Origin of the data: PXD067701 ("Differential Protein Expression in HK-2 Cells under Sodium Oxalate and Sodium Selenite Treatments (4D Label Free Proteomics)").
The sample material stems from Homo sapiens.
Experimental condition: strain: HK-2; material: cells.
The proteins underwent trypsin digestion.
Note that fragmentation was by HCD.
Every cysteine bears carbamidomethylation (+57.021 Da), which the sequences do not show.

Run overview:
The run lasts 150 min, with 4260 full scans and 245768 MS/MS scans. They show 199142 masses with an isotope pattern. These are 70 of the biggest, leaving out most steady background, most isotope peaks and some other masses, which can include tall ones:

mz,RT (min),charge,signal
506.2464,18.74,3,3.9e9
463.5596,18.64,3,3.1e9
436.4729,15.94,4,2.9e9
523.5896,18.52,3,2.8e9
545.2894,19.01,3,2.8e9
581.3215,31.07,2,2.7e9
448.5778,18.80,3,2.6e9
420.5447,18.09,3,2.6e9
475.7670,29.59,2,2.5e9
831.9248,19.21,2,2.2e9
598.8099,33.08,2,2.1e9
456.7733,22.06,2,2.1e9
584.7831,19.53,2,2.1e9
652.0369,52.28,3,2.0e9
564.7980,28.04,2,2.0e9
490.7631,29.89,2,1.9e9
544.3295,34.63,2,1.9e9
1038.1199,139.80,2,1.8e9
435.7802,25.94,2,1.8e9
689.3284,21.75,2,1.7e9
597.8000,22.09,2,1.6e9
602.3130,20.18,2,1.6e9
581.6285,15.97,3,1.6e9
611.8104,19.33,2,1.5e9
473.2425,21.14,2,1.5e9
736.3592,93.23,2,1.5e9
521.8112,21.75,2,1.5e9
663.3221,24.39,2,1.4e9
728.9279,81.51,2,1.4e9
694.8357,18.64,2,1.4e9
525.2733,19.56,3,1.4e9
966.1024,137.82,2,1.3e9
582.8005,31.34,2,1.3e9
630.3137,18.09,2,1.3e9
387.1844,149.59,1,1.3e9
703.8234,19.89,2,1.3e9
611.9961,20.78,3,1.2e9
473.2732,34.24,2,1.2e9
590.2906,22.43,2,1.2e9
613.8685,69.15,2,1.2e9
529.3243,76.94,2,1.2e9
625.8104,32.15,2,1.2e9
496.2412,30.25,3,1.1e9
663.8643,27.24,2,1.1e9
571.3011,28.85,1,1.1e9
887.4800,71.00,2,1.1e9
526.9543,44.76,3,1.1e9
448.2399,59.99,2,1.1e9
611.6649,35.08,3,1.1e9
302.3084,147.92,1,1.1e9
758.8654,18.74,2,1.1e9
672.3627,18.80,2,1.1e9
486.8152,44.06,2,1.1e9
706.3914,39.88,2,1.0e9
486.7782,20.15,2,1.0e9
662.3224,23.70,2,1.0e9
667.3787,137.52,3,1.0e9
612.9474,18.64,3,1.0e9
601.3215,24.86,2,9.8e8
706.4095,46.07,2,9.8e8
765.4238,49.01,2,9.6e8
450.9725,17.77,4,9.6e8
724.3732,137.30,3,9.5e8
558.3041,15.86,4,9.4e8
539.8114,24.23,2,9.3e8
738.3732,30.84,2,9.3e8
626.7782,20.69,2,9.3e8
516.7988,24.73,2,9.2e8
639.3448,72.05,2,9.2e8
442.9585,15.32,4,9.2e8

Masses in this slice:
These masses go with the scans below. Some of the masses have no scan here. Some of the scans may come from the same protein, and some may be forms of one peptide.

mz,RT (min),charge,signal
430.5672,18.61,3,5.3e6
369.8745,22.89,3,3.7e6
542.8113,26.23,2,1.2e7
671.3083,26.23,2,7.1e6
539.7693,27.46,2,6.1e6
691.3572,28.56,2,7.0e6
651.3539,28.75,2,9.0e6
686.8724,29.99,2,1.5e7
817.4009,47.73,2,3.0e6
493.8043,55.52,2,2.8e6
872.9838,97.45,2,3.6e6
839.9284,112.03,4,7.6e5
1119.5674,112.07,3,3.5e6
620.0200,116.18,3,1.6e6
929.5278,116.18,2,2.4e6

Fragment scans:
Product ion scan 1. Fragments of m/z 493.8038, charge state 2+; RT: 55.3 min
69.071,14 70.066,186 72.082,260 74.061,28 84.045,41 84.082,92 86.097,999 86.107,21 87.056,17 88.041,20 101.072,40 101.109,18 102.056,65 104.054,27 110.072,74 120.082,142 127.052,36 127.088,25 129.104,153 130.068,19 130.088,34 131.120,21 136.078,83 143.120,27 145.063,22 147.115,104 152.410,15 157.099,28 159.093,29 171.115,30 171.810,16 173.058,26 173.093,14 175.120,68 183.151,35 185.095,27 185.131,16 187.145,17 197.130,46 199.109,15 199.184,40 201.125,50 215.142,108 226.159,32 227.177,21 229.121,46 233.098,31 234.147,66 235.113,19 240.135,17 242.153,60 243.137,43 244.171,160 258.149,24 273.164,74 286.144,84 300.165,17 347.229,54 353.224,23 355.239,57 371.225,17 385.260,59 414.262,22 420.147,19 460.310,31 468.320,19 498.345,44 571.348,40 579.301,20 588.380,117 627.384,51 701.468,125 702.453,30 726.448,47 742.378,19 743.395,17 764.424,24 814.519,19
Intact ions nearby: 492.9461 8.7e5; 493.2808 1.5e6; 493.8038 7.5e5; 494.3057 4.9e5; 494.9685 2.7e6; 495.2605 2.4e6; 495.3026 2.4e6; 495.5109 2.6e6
Rank 1: GDIIQIISK (confidence 0.99)
From: Peripheral plasma membrane protein CASK (CASK, O14936)
What each peak is: immonium Q-NH3 at 84.045 | immonium K-NH3 at 84.082 | immonium L/I at 86.097 | immonium D at 88.041 | immonium Q at 101.072 | immonium K at 101.109 | y1-H2O at 129.104 | y1-NH3 at 130.088 | a2 at 145.063 | y1 at 147.115 | b2 at 173.058 | y2 at 234.147 | a3 at 258.149 | b3 at 286.144 | y3 at 347.229 | int. IIQ at 355.239 | y5-NH3 at 571.348 | y5 at 588.380 | y6 at 701.468

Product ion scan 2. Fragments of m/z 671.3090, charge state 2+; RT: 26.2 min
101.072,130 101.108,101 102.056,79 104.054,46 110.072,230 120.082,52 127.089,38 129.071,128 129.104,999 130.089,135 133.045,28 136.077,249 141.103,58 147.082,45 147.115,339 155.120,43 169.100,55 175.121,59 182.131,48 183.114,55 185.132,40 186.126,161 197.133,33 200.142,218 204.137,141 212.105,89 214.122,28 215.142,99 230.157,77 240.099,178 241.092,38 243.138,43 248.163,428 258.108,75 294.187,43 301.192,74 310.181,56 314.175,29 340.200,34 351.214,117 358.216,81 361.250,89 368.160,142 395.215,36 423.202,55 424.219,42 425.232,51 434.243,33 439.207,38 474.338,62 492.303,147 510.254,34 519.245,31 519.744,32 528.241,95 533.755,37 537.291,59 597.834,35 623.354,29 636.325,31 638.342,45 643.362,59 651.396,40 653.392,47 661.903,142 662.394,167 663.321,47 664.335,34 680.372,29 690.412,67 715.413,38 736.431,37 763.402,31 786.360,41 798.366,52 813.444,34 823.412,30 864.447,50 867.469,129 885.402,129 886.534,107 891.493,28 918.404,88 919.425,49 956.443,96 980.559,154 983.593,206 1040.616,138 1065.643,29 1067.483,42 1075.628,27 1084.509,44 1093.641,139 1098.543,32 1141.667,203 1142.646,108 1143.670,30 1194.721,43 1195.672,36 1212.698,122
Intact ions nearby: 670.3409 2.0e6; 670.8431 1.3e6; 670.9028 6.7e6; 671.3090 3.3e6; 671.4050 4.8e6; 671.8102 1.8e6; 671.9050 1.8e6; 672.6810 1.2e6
Rank 1: EQQASCTWFGK (confidence 0.99)
From: Peripheral plasma membrane protein CASK (CASK, O14936)
What each peak is: immonium Q at 101.072 | immonium K at 101.108 | a1 at 102.056 | immonium F at 120.082 | y1-H2O at 129.104 | y1-NH3 at 130.089 | immonium C(cam) at 133.045 | y1 at 147.115 | y2-H2O at 186.126 | y2 at 204.137 | b2-H2O at 240.099 | b2 at 258.108 | y3 at 351.214 | b3-H2O at 368.160 | b4-H2O at 439.207 | y9-H2O²⁺ at 533.755 | y4 at 537.291 | y5 at 638.342 | y6 at 798.366 | y7 at 885.402 | y8 at 956.443 | y9-NH3 at 1067.483 | y9 at 1084.509

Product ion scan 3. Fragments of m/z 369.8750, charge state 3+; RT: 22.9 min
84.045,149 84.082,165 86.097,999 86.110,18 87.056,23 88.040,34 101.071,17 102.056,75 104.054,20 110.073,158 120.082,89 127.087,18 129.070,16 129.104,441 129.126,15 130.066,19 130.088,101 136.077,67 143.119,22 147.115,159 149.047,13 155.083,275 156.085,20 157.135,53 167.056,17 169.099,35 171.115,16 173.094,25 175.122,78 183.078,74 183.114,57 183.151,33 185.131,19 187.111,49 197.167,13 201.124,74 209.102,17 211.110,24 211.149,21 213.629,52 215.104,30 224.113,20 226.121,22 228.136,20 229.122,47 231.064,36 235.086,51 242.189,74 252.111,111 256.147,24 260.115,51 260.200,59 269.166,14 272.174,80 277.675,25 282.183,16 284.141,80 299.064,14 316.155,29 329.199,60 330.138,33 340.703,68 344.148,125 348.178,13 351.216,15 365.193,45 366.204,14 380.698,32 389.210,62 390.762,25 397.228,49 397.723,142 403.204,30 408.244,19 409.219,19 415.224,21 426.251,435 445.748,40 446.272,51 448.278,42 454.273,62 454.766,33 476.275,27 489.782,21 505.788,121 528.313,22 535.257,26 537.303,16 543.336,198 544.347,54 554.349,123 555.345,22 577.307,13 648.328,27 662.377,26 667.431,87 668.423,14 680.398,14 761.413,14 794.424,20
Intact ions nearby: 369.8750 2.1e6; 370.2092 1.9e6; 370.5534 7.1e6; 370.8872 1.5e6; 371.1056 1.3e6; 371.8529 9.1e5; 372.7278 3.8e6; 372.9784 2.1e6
Rank 1: EALNHPWLK (confidence 0.99)
From: Peripheral plasma membrane protein CASK (CASK, O14936)
What each peak is: immonium E-H2O at 84.045 | immonium K-NH3 at 84.082 | immonium L/I at 86.097 | immonium N at 87.056 | a1 at 102.056 | immonium H at 110.073 | y1-H2O at 129.104 | y1-NH3 at 130.088 | y1 at 147.115 | a2 at 173.094 | b2-H2O at 183.078 | y2-H2O at 242.189 | y2 at 260.200 | y4²⁺ at 272.174 | y5²⁺ at 340.703 | y6-NH3²⁺ at 389.210 | int. PWL at 397.228 | y6²⁺ at 397.723 | y7-NH3²⁺ at 445.748 | y7²⁺ at 454.273 | y8²⁺ at 489.782 | y4 at 543.336 | y5 at 680.398

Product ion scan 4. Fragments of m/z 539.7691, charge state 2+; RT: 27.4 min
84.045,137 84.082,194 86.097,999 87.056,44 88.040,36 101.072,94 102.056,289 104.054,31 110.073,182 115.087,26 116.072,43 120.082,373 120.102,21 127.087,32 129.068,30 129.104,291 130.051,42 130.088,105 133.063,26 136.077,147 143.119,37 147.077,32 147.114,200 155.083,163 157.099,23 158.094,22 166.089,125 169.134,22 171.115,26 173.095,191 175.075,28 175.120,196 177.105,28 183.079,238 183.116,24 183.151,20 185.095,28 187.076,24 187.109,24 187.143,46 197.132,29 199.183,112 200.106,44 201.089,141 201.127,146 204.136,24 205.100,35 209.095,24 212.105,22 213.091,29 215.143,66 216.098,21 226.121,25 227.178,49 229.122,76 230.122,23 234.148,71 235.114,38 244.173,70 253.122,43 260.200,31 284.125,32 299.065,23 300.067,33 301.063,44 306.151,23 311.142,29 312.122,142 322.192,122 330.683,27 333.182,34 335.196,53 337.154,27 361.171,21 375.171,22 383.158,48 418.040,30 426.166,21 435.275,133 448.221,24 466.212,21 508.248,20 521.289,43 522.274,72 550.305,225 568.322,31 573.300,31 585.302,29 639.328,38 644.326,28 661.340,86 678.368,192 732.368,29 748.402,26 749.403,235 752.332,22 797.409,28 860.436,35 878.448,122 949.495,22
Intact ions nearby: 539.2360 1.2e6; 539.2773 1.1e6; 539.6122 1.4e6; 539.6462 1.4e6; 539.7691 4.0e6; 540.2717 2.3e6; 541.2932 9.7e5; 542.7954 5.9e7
Rank 1: EAEAQDLFR (confidence 0.99)
From: EH domain-containing protein 4 (EHD4, Q9H223)
What each peak is: immonium E-H2O at 84.045 | immonium L/I at 86.097 | immonium D at 88.040 | immonium Q at 101.072 | a1 at 102.056 | immonium F at 120.082 | y1-NH3 at 158.094 | a2 at 173.095 | y1 at 175.120 | b2-H2O at 183.079 | int. AQ at 200.106 | b2 at 201.089 | int. DL-CO at 201.127 | int. DL at 229.122 | b3-H2O at 312.122 | y2 at 322.192 | y5-H2O²⁺ at 330.683 | b4-H2O at 383.158 | y3 at 435.275 | y4 at 550.305 | y5-NH3 at 661.340 | y5 at 678.368 | y6-NH3 at 732.368 | y6 at 749.403 | y7-H2O at 860.436 | y7 at 878.448 | y8 at 949.495

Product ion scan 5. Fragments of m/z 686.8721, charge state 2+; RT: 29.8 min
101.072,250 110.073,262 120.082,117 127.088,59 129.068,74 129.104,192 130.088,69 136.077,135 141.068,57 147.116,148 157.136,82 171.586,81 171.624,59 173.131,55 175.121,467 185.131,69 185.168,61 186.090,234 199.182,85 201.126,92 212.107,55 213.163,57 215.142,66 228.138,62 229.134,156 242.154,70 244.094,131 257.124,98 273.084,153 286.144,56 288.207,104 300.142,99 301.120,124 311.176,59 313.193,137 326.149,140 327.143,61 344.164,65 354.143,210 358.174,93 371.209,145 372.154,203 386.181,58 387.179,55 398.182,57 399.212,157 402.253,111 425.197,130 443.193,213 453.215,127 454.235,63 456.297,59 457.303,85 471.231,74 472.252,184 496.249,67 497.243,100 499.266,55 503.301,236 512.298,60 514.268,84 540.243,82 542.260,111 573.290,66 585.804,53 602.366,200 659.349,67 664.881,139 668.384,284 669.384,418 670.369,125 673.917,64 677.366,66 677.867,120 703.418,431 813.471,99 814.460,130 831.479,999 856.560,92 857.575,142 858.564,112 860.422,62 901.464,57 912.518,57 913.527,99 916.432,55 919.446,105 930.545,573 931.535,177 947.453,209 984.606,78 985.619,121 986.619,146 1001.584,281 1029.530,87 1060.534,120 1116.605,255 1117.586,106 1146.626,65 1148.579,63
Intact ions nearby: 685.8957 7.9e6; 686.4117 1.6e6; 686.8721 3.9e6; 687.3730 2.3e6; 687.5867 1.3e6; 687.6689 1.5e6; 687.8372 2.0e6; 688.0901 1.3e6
Rank 1: AGGADAVQTVTGGLR (confidence 0.99)
From: EH domain-containing protein 4 (EHD4, Q9H223)
What each peak is: a2 at 101.072 | b2 at 129.068 | int. TV-CO at 173.131 | y1 at 175.121 | b3 at 186.090 | int. TV at 201.126 | int. VQ at 228.138 | a4 at 229.134 | int. GAD at 244.094 | b4 at 257.124 | int. DAV at 286.144 | y2 at 288.207 | int. GGAD at 301.120 | b5-H2O at 354.143 | b5 at 372.154 | y4 at 402.253 | b6 at 443.193 | y5 at 503.301 | a7 at 514.268 | b7 at 542.260 | y12-NH3²⁺ at 585.804 | y6 at 602.366 | precursor-H2O²⁺ at 677.867 | y7 at 703.418 | y8-H2O at 813.471 | y8-NH3 at 814.460 | y8 at 831.479 | y9-H2O at 912.518 | y9-NH3 at 913.527 | y9 at 930.545 | y10 at 1001.584 | y11 at 1116.605

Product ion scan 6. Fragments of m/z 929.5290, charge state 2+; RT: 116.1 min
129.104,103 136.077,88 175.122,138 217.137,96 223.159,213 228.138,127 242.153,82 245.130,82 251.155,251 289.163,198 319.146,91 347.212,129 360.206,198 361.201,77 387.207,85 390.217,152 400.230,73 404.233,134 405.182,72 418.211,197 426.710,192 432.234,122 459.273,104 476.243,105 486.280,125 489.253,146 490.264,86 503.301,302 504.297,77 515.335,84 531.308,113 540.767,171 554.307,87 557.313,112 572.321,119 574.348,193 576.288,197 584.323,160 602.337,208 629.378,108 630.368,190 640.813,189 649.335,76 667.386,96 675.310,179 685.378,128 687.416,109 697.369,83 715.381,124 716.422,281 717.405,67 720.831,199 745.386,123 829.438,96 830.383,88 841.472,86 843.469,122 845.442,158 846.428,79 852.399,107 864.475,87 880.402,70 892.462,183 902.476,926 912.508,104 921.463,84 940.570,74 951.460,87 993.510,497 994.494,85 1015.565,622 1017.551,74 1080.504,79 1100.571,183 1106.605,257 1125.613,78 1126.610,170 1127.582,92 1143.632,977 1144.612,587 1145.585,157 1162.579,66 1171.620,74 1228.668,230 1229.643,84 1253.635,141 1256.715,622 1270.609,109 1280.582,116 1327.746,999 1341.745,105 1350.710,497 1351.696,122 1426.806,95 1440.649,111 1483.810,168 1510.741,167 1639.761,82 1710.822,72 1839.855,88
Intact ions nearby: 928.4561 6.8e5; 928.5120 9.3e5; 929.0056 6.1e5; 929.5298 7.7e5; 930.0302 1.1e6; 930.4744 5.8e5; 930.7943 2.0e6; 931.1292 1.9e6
Rank 1: LGGFGVAIQLGESGLVAGGR (confidence 0.99)
From: Peripheral plasma membrane protein CASK (CASK, O14936)
What each peak is: y1 at 175.122 | b3 at 228.138 | y3 at 289.163 | int. GGFG at 319.146 | y4 at 360.206 | a5 at 404.233 | b5 at 432.234 | y5 at 459.273 | a6 at 503.301 | b6 at 531.308 | y12²⁺ at 572.321 | b7-H2O at 584.323 | b7 at 602.337 | y7 at 629.378 | y8 at 716.422 | b9 at 843.469 | y9 at 845.442 | y19-NH3²⁺ at 864.475 | y10 at 902.476 | y11 at 1015.565 | b12-NH3 at 1125.613 | y12-NH3 at 1126.610 | y12 at 1143.632 | b13 at 1229.643 | y13 at 1256.715 | y14 at 1327.746 | y15 at 1426.806 | y16 at 1483.810

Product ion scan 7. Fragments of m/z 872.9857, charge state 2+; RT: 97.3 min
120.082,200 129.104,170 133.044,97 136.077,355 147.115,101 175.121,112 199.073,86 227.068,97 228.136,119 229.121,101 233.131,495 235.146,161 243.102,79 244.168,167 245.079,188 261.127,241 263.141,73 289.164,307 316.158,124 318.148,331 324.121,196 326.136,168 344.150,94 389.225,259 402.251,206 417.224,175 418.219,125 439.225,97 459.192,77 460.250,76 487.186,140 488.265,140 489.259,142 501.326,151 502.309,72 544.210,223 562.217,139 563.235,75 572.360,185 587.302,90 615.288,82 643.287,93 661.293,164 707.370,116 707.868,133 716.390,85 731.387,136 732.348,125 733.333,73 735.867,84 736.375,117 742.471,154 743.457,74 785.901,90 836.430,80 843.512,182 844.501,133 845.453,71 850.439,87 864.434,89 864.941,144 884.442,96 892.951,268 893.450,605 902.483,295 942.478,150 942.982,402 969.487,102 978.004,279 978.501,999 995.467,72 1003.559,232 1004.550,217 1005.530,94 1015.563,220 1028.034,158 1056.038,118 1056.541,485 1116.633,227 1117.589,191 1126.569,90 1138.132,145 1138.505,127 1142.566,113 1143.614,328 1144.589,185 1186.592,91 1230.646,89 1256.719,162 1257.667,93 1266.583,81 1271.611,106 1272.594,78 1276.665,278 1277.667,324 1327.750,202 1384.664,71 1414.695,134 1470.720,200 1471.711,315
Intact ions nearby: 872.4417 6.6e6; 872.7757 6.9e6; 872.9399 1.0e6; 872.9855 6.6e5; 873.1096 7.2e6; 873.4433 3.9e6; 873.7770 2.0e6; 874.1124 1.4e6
Compared with scan 6, this peptide measures about 113.09 Da lighter. The peaks in common include that scan's y1, y3, y9, y10, y11, y12, y13 and y14. Moved by the same mass: scan 6's b6 to 418.219 (b5 here), b7 to 489.259 (b6 here).
Rank 1: GGFGVAIQLGESGLVAGGR (confidence 0.90)
From: Peripheral plasma membrane protein CASK (CASK, O14936)
What each peak is: immonium F at 120.082 | y1 at 175.121 | y3 at 289.164 | b5 at 418.219 | b6 at 489.259 | y6 at 572.360 | y9 at 845.453 | y10 at 902.483 | y11 at 1015.563 | y12 at 1143.614 | y13 at 1256.719 | y14 at 1327.750

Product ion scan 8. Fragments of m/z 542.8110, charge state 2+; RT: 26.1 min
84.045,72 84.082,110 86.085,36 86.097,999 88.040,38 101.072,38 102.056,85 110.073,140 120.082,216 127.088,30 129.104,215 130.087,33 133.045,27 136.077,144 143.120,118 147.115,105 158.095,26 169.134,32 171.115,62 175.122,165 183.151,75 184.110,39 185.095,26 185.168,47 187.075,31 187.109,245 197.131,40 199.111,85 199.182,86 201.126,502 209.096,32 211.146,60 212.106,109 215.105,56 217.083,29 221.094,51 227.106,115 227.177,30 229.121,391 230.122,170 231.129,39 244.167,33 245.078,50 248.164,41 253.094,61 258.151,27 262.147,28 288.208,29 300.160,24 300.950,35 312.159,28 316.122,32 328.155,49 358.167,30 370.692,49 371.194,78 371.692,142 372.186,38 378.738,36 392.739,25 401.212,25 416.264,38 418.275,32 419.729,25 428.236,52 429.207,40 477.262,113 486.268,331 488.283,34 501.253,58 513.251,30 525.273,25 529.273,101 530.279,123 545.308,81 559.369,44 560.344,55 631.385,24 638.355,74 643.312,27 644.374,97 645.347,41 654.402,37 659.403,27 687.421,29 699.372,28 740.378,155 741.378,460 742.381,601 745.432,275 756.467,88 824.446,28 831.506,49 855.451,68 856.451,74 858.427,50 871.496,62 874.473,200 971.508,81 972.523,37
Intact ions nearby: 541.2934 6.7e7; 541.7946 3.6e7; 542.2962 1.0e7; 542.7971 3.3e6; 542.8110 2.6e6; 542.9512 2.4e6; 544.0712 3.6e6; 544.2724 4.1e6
Rank 1: LPETVEQLR (confidence 0.99)
From: Peripheral plasma membrane protein CASK (CASK, O14936)
What each peak is: immonium E-H2O at 84.045 | immonium L/I at 86.097 | immonium Q at 101.072 | immonium E at 102.056 | y1-NH3 at 158.095 | y1 at 175.122 | a2 at 183.151 | b2 at 211.146 | y2 at 288.208 | int. PET at 328.155 | int. EQL at 371.194 | y3 at 416.264 | y8-H2O²⁺ at 477.262 | y8²⁺ at 486.268 | y4 at 545.308 | y5 at 644.374 | y6 at 745.432 | y7-H2O at 856.451 | y7 at 874.473 | y8 at 971.508

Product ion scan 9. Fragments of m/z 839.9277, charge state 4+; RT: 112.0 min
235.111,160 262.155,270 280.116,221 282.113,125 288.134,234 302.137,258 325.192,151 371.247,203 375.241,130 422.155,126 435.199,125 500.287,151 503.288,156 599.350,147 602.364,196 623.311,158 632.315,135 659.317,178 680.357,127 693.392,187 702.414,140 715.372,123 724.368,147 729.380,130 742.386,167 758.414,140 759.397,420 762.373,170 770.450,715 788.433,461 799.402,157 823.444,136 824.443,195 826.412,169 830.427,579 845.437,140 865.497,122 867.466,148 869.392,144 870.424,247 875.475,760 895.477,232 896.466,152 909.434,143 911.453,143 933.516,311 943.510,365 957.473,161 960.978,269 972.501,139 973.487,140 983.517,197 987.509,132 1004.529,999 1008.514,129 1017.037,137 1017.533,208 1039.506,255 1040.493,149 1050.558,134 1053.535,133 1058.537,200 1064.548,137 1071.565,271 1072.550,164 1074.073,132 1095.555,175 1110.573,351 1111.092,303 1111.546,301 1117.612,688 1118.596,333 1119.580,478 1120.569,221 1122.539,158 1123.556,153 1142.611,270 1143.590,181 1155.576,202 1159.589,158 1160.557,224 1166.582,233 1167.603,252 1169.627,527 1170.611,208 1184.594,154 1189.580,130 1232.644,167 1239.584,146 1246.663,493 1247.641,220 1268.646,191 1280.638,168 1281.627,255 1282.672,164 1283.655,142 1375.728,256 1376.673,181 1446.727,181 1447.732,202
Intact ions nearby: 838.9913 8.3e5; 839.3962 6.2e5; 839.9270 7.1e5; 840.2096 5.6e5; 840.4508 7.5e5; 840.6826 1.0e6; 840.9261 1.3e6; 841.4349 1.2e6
Rank 1: GAVTSEALKDPDVCTDPVQLTTYAMGVNIYK (confidence 0.90)
From: Large ribosomal subunit protein mL54 (MRPL54, Q6P161)
What each peak is: y6 at 693.392 | b8 at 729.380 | y13-H2O²⁺ at 742.386 | y7 at 824.443 | y8 at 895.477 | b10 at 972.501 | b20-NH3²⁺ at 1040.493 | y9 at 1058.537 | y10 at 1159.589 | b12-H2O at 1166.582 | b12 at 1184.594 | b13 at 1283.655
Probably co-isolated: SPNPSLLHLCGSLAQLACVEPVR, 3+, precursor 840.11. Ions: y4 at 500.287 | y5 at 599.350 | y7 at 830.427 | y8 at 943.510 | y9 at 1071.565 | y10 at 1142.611

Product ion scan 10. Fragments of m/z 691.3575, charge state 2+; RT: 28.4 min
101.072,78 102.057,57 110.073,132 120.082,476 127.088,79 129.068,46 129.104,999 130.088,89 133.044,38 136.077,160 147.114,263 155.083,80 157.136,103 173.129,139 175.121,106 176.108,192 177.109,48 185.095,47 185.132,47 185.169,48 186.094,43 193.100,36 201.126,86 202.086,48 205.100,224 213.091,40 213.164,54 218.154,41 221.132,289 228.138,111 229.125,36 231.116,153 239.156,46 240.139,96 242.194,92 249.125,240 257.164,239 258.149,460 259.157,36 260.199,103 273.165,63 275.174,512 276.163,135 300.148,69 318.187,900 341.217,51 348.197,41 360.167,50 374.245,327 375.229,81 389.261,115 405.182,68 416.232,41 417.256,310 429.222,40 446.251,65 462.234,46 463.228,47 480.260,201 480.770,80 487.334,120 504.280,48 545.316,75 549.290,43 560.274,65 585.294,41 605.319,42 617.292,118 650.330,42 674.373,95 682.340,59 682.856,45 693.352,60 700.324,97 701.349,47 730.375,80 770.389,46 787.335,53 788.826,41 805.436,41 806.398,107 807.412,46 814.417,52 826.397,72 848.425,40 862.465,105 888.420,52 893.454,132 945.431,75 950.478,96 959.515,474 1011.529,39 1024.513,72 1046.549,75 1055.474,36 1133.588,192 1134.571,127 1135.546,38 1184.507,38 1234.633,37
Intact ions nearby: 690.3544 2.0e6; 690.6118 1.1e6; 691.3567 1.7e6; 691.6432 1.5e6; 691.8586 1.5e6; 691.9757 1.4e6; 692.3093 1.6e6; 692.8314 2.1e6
Rank 1: FTSSPGLSTEDLK (confidence 0.99)
From: Peripheral plasma membrane protein CASK (CASK, O14936)
What each peak is: immonium E at 102.057 | immonium F at 120.082 | y1-H2O at 129.104 | y1-NH3 at 130.088 | y1 at 147.114 | a2 at 221.132 | b2-H2O at 231.116 | int. GLS-H2O at 240.139 | b2 at 249.125 | int. GLS at 258.149 | y2 at 260.199 | y3 at 375.229 | b4-H2O at 405.182 | y9²⁺ at 480.260 | y4 at 504.280 | int. PGLSTE at 585.294 | y5 at 605.319 | precursor-H2O²⁺ at 682.340 | y7 at 805.436 | y8 at 862.465 | y9 at 959.515 | y10 at 1046.549 | y11 at 1133.588 | y12 at 1234.633

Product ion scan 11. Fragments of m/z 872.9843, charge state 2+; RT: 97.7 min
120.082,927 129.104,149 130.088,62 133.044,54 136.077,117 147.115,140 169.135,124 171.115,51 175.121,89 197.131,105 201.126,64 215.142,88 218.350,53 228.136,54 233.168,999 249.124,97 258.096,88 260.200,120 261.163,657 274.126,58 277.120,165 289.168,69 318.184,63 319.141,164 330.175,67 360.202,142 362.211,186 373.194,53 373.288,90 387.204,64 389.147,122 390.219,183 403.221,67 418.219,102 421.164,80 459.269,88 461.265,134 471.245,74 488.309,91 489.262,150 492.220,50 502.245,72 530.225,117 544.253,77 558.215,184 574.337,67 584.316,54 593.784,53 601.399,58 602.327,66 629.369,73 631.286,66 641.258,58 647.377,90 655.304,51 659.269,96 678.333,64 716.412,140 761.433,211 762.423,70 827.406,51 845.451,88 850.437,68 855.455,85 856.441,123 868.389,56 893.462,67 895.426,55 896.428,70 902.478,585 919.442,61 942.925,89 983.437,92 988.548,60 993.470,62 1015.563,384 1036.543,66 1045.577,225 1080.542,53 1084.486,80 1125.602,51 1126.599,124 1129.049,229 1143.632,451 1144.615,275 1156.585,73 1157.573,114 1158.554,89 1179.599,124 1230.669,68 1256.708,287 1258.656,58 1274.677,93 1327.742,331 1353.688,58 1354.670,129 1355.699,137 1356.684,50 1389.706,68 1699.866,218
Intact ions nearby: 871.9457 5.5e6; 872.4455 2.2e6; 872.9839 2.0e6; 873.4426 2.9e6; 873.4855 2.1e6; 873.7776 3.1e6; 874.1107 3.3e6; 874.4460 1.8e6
The same precursor as scan 7 and at about the same time. The peaks in common include scan 7's y1, y3, y9, y10, y11, y12, y13 and y14.
Rank 1: GGFGVAIQLGESGLVAGGR (confidence 0.99)
From: Peripheral plasma membrane protein CASK (CASK, O14936)
What each peak is: immonium F at 120.082 | y1 at 175.121 | int. GVA at 228.136 | y3 at 289.168 | b4 at 319.141 | y4 at 360.202 | a5 at 390.219 | b5 at 418.219 | y5 at 459.269 | b6-H2O at 471.245 | a7 at 574.337 | b7-H2O at 584.316 | b7 at 602.327 | y7 at 629.369 | y8 at 716.412 | y9 at 845.451 | y10 at 902.478 | y11 at 1015.563 | y12-H2O at 1125.602 | y12-NH3 at 1126.599 | y12 at 1143.632 | b13-NH3 at 1156.585 | y13 at 1256.708 | y14 at 1327.742

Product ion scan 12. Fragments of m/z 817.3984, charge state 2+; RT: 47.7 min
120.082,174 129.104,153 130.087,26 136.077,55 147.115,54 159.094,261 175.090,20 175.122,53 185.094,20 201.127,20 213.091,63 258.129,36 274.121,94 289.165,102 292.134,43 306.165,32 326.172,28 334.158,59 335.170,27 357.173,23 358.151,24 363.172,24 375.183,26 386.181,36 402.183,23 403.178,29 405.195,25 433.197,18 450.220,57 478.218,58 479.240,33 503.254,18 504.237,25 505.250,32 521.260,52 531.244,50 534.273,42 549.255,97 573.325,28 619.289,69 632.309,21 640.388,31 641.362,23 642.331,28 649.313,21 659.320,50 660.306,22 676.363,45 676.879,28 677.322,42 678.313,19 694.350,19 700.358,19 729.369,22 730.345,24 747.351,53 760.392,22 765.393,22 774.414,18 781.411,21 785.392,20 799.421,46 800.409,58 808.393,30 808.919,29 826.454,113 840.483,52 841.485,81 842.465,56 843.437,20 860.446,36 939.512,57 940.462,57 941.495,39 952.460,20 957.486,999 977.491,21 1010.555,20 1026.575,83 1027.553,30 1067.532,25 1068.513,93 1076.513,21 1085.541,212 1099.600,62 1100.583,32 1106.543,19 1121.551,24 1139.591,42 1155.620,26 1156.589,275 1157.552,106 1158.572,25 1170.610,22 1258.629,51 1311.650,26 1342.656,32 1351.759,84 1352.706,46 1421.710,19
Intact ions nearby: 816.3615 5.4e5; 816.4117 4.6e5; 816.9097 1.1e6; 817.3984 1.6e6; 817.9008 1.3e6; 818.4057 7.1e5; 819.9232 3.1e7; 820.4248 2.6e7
Rank 1: GSFWAQPLQNTDNR (confidence 0.99)
From: EH domain-containing protein 4 (EHD4, Q9H223)
What each peak is: immonium F at 120.082 | immonium W at 159.094 | y1 at 175.122 | int. WA at 258.129 | b3-H2O at 274.121 | y2 at 289.165 | b3 at 292.134 | int. FW-CO at 306.165 | int. FW at 334.158 | y3-H2O at 386.181 | int. FWA at 405.195 | a4 at 450.220 | b4 at 478.218 | y8²⁺ at 479.240 | y4 at 505.250 | a5 at 521.260 | b5-H2O at 531.244 | y9-H2O²⁺ at 534.273 | b5 at 549.255 | y5 at 619.289 | b6 at 677.322 | y6 at 747.351 | precursor-H2O²⁺ at 808.393 | y7 at 860.446 | y8-NH3 at 940.462 | y8 at 957.486 | y9-H2O at 1067.532 | y9-NH3 at 1068.513 | y9 at 1085.541 | y10 at 1156.589 | y11 at 1342.656

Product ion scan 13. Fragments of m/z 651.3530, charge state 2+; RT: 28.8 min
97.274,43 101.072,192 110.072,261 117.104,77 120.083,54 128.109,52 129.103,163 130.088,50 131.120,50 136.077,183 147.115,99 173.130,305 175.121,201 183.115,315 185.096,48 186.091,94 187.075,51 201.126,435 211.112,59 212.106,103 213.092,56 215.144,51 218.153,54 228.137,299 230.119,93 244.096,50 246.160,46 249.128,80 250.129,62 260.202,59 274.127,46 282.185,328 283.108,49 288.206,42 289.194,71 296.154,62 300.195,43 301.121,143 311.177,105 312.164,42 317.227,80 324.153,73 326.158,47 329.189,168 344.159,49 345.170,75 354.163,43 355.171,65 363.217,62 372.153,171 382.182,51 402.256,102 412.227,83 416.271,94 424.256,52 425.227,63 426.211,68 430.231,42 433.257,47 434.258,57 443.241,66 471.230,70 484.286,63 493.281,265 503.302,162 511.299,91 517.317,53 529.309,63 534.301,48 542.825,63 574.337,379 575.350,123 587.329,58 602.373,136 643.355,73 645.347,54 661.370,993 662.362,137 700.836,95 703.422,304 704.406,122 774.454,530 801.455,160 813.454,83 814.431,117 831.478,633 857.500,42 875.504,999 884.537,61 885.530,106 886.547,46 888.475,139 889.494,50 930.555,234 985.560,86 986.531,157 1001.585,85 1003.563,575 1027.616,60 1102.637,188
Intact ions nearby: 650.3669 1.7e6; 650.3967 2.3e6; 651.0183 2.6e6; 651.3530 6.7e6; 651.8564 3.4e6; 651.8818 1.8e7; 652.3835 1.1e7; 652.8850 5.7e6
Relative to scan 5, the neutral mass is about 71.04 Da lighter. Shared peaks include that scan's y2, y4, y5, y6, y7, y8, y9 and y10. Moved by the same mass: that scan's b4 to 186.091 (b3 here), b5 to 301.121 (b4 here), b6 to 372.153 (b5 here), b7 to 471.230 (b6 here).
Rank 1: GGADAVQTVTGGLR (confidence 0.99)
From: EH domain-containing protein 4 (EHD4, Q9H223)
What each peak is: immonium Q at 101.072 | y1 at 175.121 | b3 at 186.091 | b4-H2O at 283.108 | y2 at 288.206 | b4 at 301.121 | a5 at 344.159 | b5 at 372.153 | y4 at 402.256 | b6 at 471.230 | y5 at 503.302 | y6 at 602.373 | y7 at 703.422 | y8-H2O at 813.454 | y8 at 831.478 | y9 at 930.555 | y10 at 1001.585

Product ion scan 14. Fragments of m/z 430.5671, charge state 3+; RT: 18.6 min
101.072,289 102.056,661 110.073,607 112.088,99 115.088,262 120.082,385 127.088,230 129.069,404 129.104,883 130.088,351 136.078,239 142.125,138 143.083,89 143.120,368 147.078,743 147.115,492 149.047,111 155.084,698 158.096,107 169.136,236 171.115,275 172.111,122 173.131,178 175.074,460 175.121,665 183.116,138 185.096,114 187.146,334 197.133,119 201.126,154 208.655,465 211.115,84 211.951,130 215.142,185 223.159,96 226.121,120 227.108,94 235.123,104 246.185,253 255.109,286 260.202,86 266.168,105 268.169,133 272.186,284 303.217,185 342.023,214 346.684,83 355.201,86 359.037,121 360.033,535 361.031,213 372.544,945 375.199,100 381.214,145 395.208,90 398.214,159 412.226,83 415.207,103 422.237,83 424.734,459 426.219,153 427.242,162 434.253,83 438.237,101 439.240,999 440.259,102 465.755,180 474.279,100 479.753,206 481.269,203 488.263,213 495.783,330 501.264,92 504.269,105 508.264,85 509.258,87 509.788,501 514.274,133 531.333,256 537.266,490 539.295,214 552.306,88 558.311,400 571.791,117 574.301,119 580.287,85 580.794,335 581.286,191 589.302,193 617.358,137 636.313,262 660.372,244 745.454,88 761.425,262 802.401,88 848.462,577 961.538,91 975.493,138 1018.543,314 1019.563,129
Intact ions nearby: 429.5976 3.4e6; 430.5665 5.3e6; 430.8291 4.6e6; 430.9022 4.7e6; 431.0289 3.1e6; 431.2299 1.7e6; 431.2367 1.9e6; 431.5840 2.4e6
Rank 1: SSPGLSTEDLKR (confidence 0.99)
From: Peripheral plasma membrane protein CASK (CASK, O14936)
What each peak is: immonium E at 102.056 | immonium R-NH3 at 112.088 | a2 at 147.078 | y1-NH3 at 158.096 | b2 at 175.074 | y1 at 175.121 | y3²⁺ at 208.655 | y4²⁺ at 266.168 | int. PGL at 268.169 | y2 at 303.217 | int. SPGL at 355.201 | y10³⁺ at 372.544 | y6²⁺ at 381.214 | y7²⁺ at 424.734 | y8²⁺ at 481.269 | y9-NH3²⁺ at 501.264 | y9²⁺ at 509.788 | y4 at 531.333 | y10²⁺ at 558.311 | y5 at 660.372 | y6 at 761.425 | y7 at 848.462 | y8 at 961.538 | y9 at 1018.543

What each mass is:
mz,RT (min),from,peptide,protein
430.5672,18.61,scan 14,SSPGLSTEDLKR,CASK
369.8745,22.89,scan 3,EALNHPWLK,CASK
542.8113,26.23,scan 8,LPETVEQLR,CASK
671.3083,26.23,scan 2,EQQASCTWFGK,CASK
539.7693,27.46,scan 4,EAEAQDLFR,EHD4
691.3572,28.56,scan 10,FTSSPGLSTEDLK,CASK
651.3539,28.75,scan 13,GGADAVQTVTGGLR,EHD4
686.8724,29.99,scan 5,AGGADAVQTVTGGLR,EHD4
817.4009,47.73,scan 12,GSFWAQPLQNTDNR,EHD4
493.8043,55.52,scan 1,GDIIQIISK,CASK
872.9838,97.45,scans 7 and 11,GGFGVAIQLGESGLVAGGR,CASK
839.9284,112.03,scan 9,GAVTSEALKDPDVCTDPVQLTTYAMGVNIYK,MRPL54
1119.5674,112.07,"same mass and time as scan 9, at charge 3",GAVTSEALKDPDVCTDPVQLTTYAMGVNIYK,MRPL54
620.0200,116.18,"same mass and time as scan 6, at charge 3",LGGFGVAIQLGESGLVAGGR,CASK
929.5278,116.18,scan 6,LGGFGVAIQLGESGLVAGGR,CASK

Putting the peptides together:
- Scans 1, 2, 3, 6, 7, 8, 10, 11 and 14: 8 peptides of Peripheral plasma membrane protein CASK (CASK, O14936). These scans cover residues 48-61, 160-179, 269-277, 288-296, 643-651 and 693-703 of its 926 residues.
- Scans 4, 5, 12 and 13: 4 peptides of EH domain-containing protein 4 (EHD4, Q9H223). These scans cover residues 15-29, 258-271 and 275-283 of its 541 residues.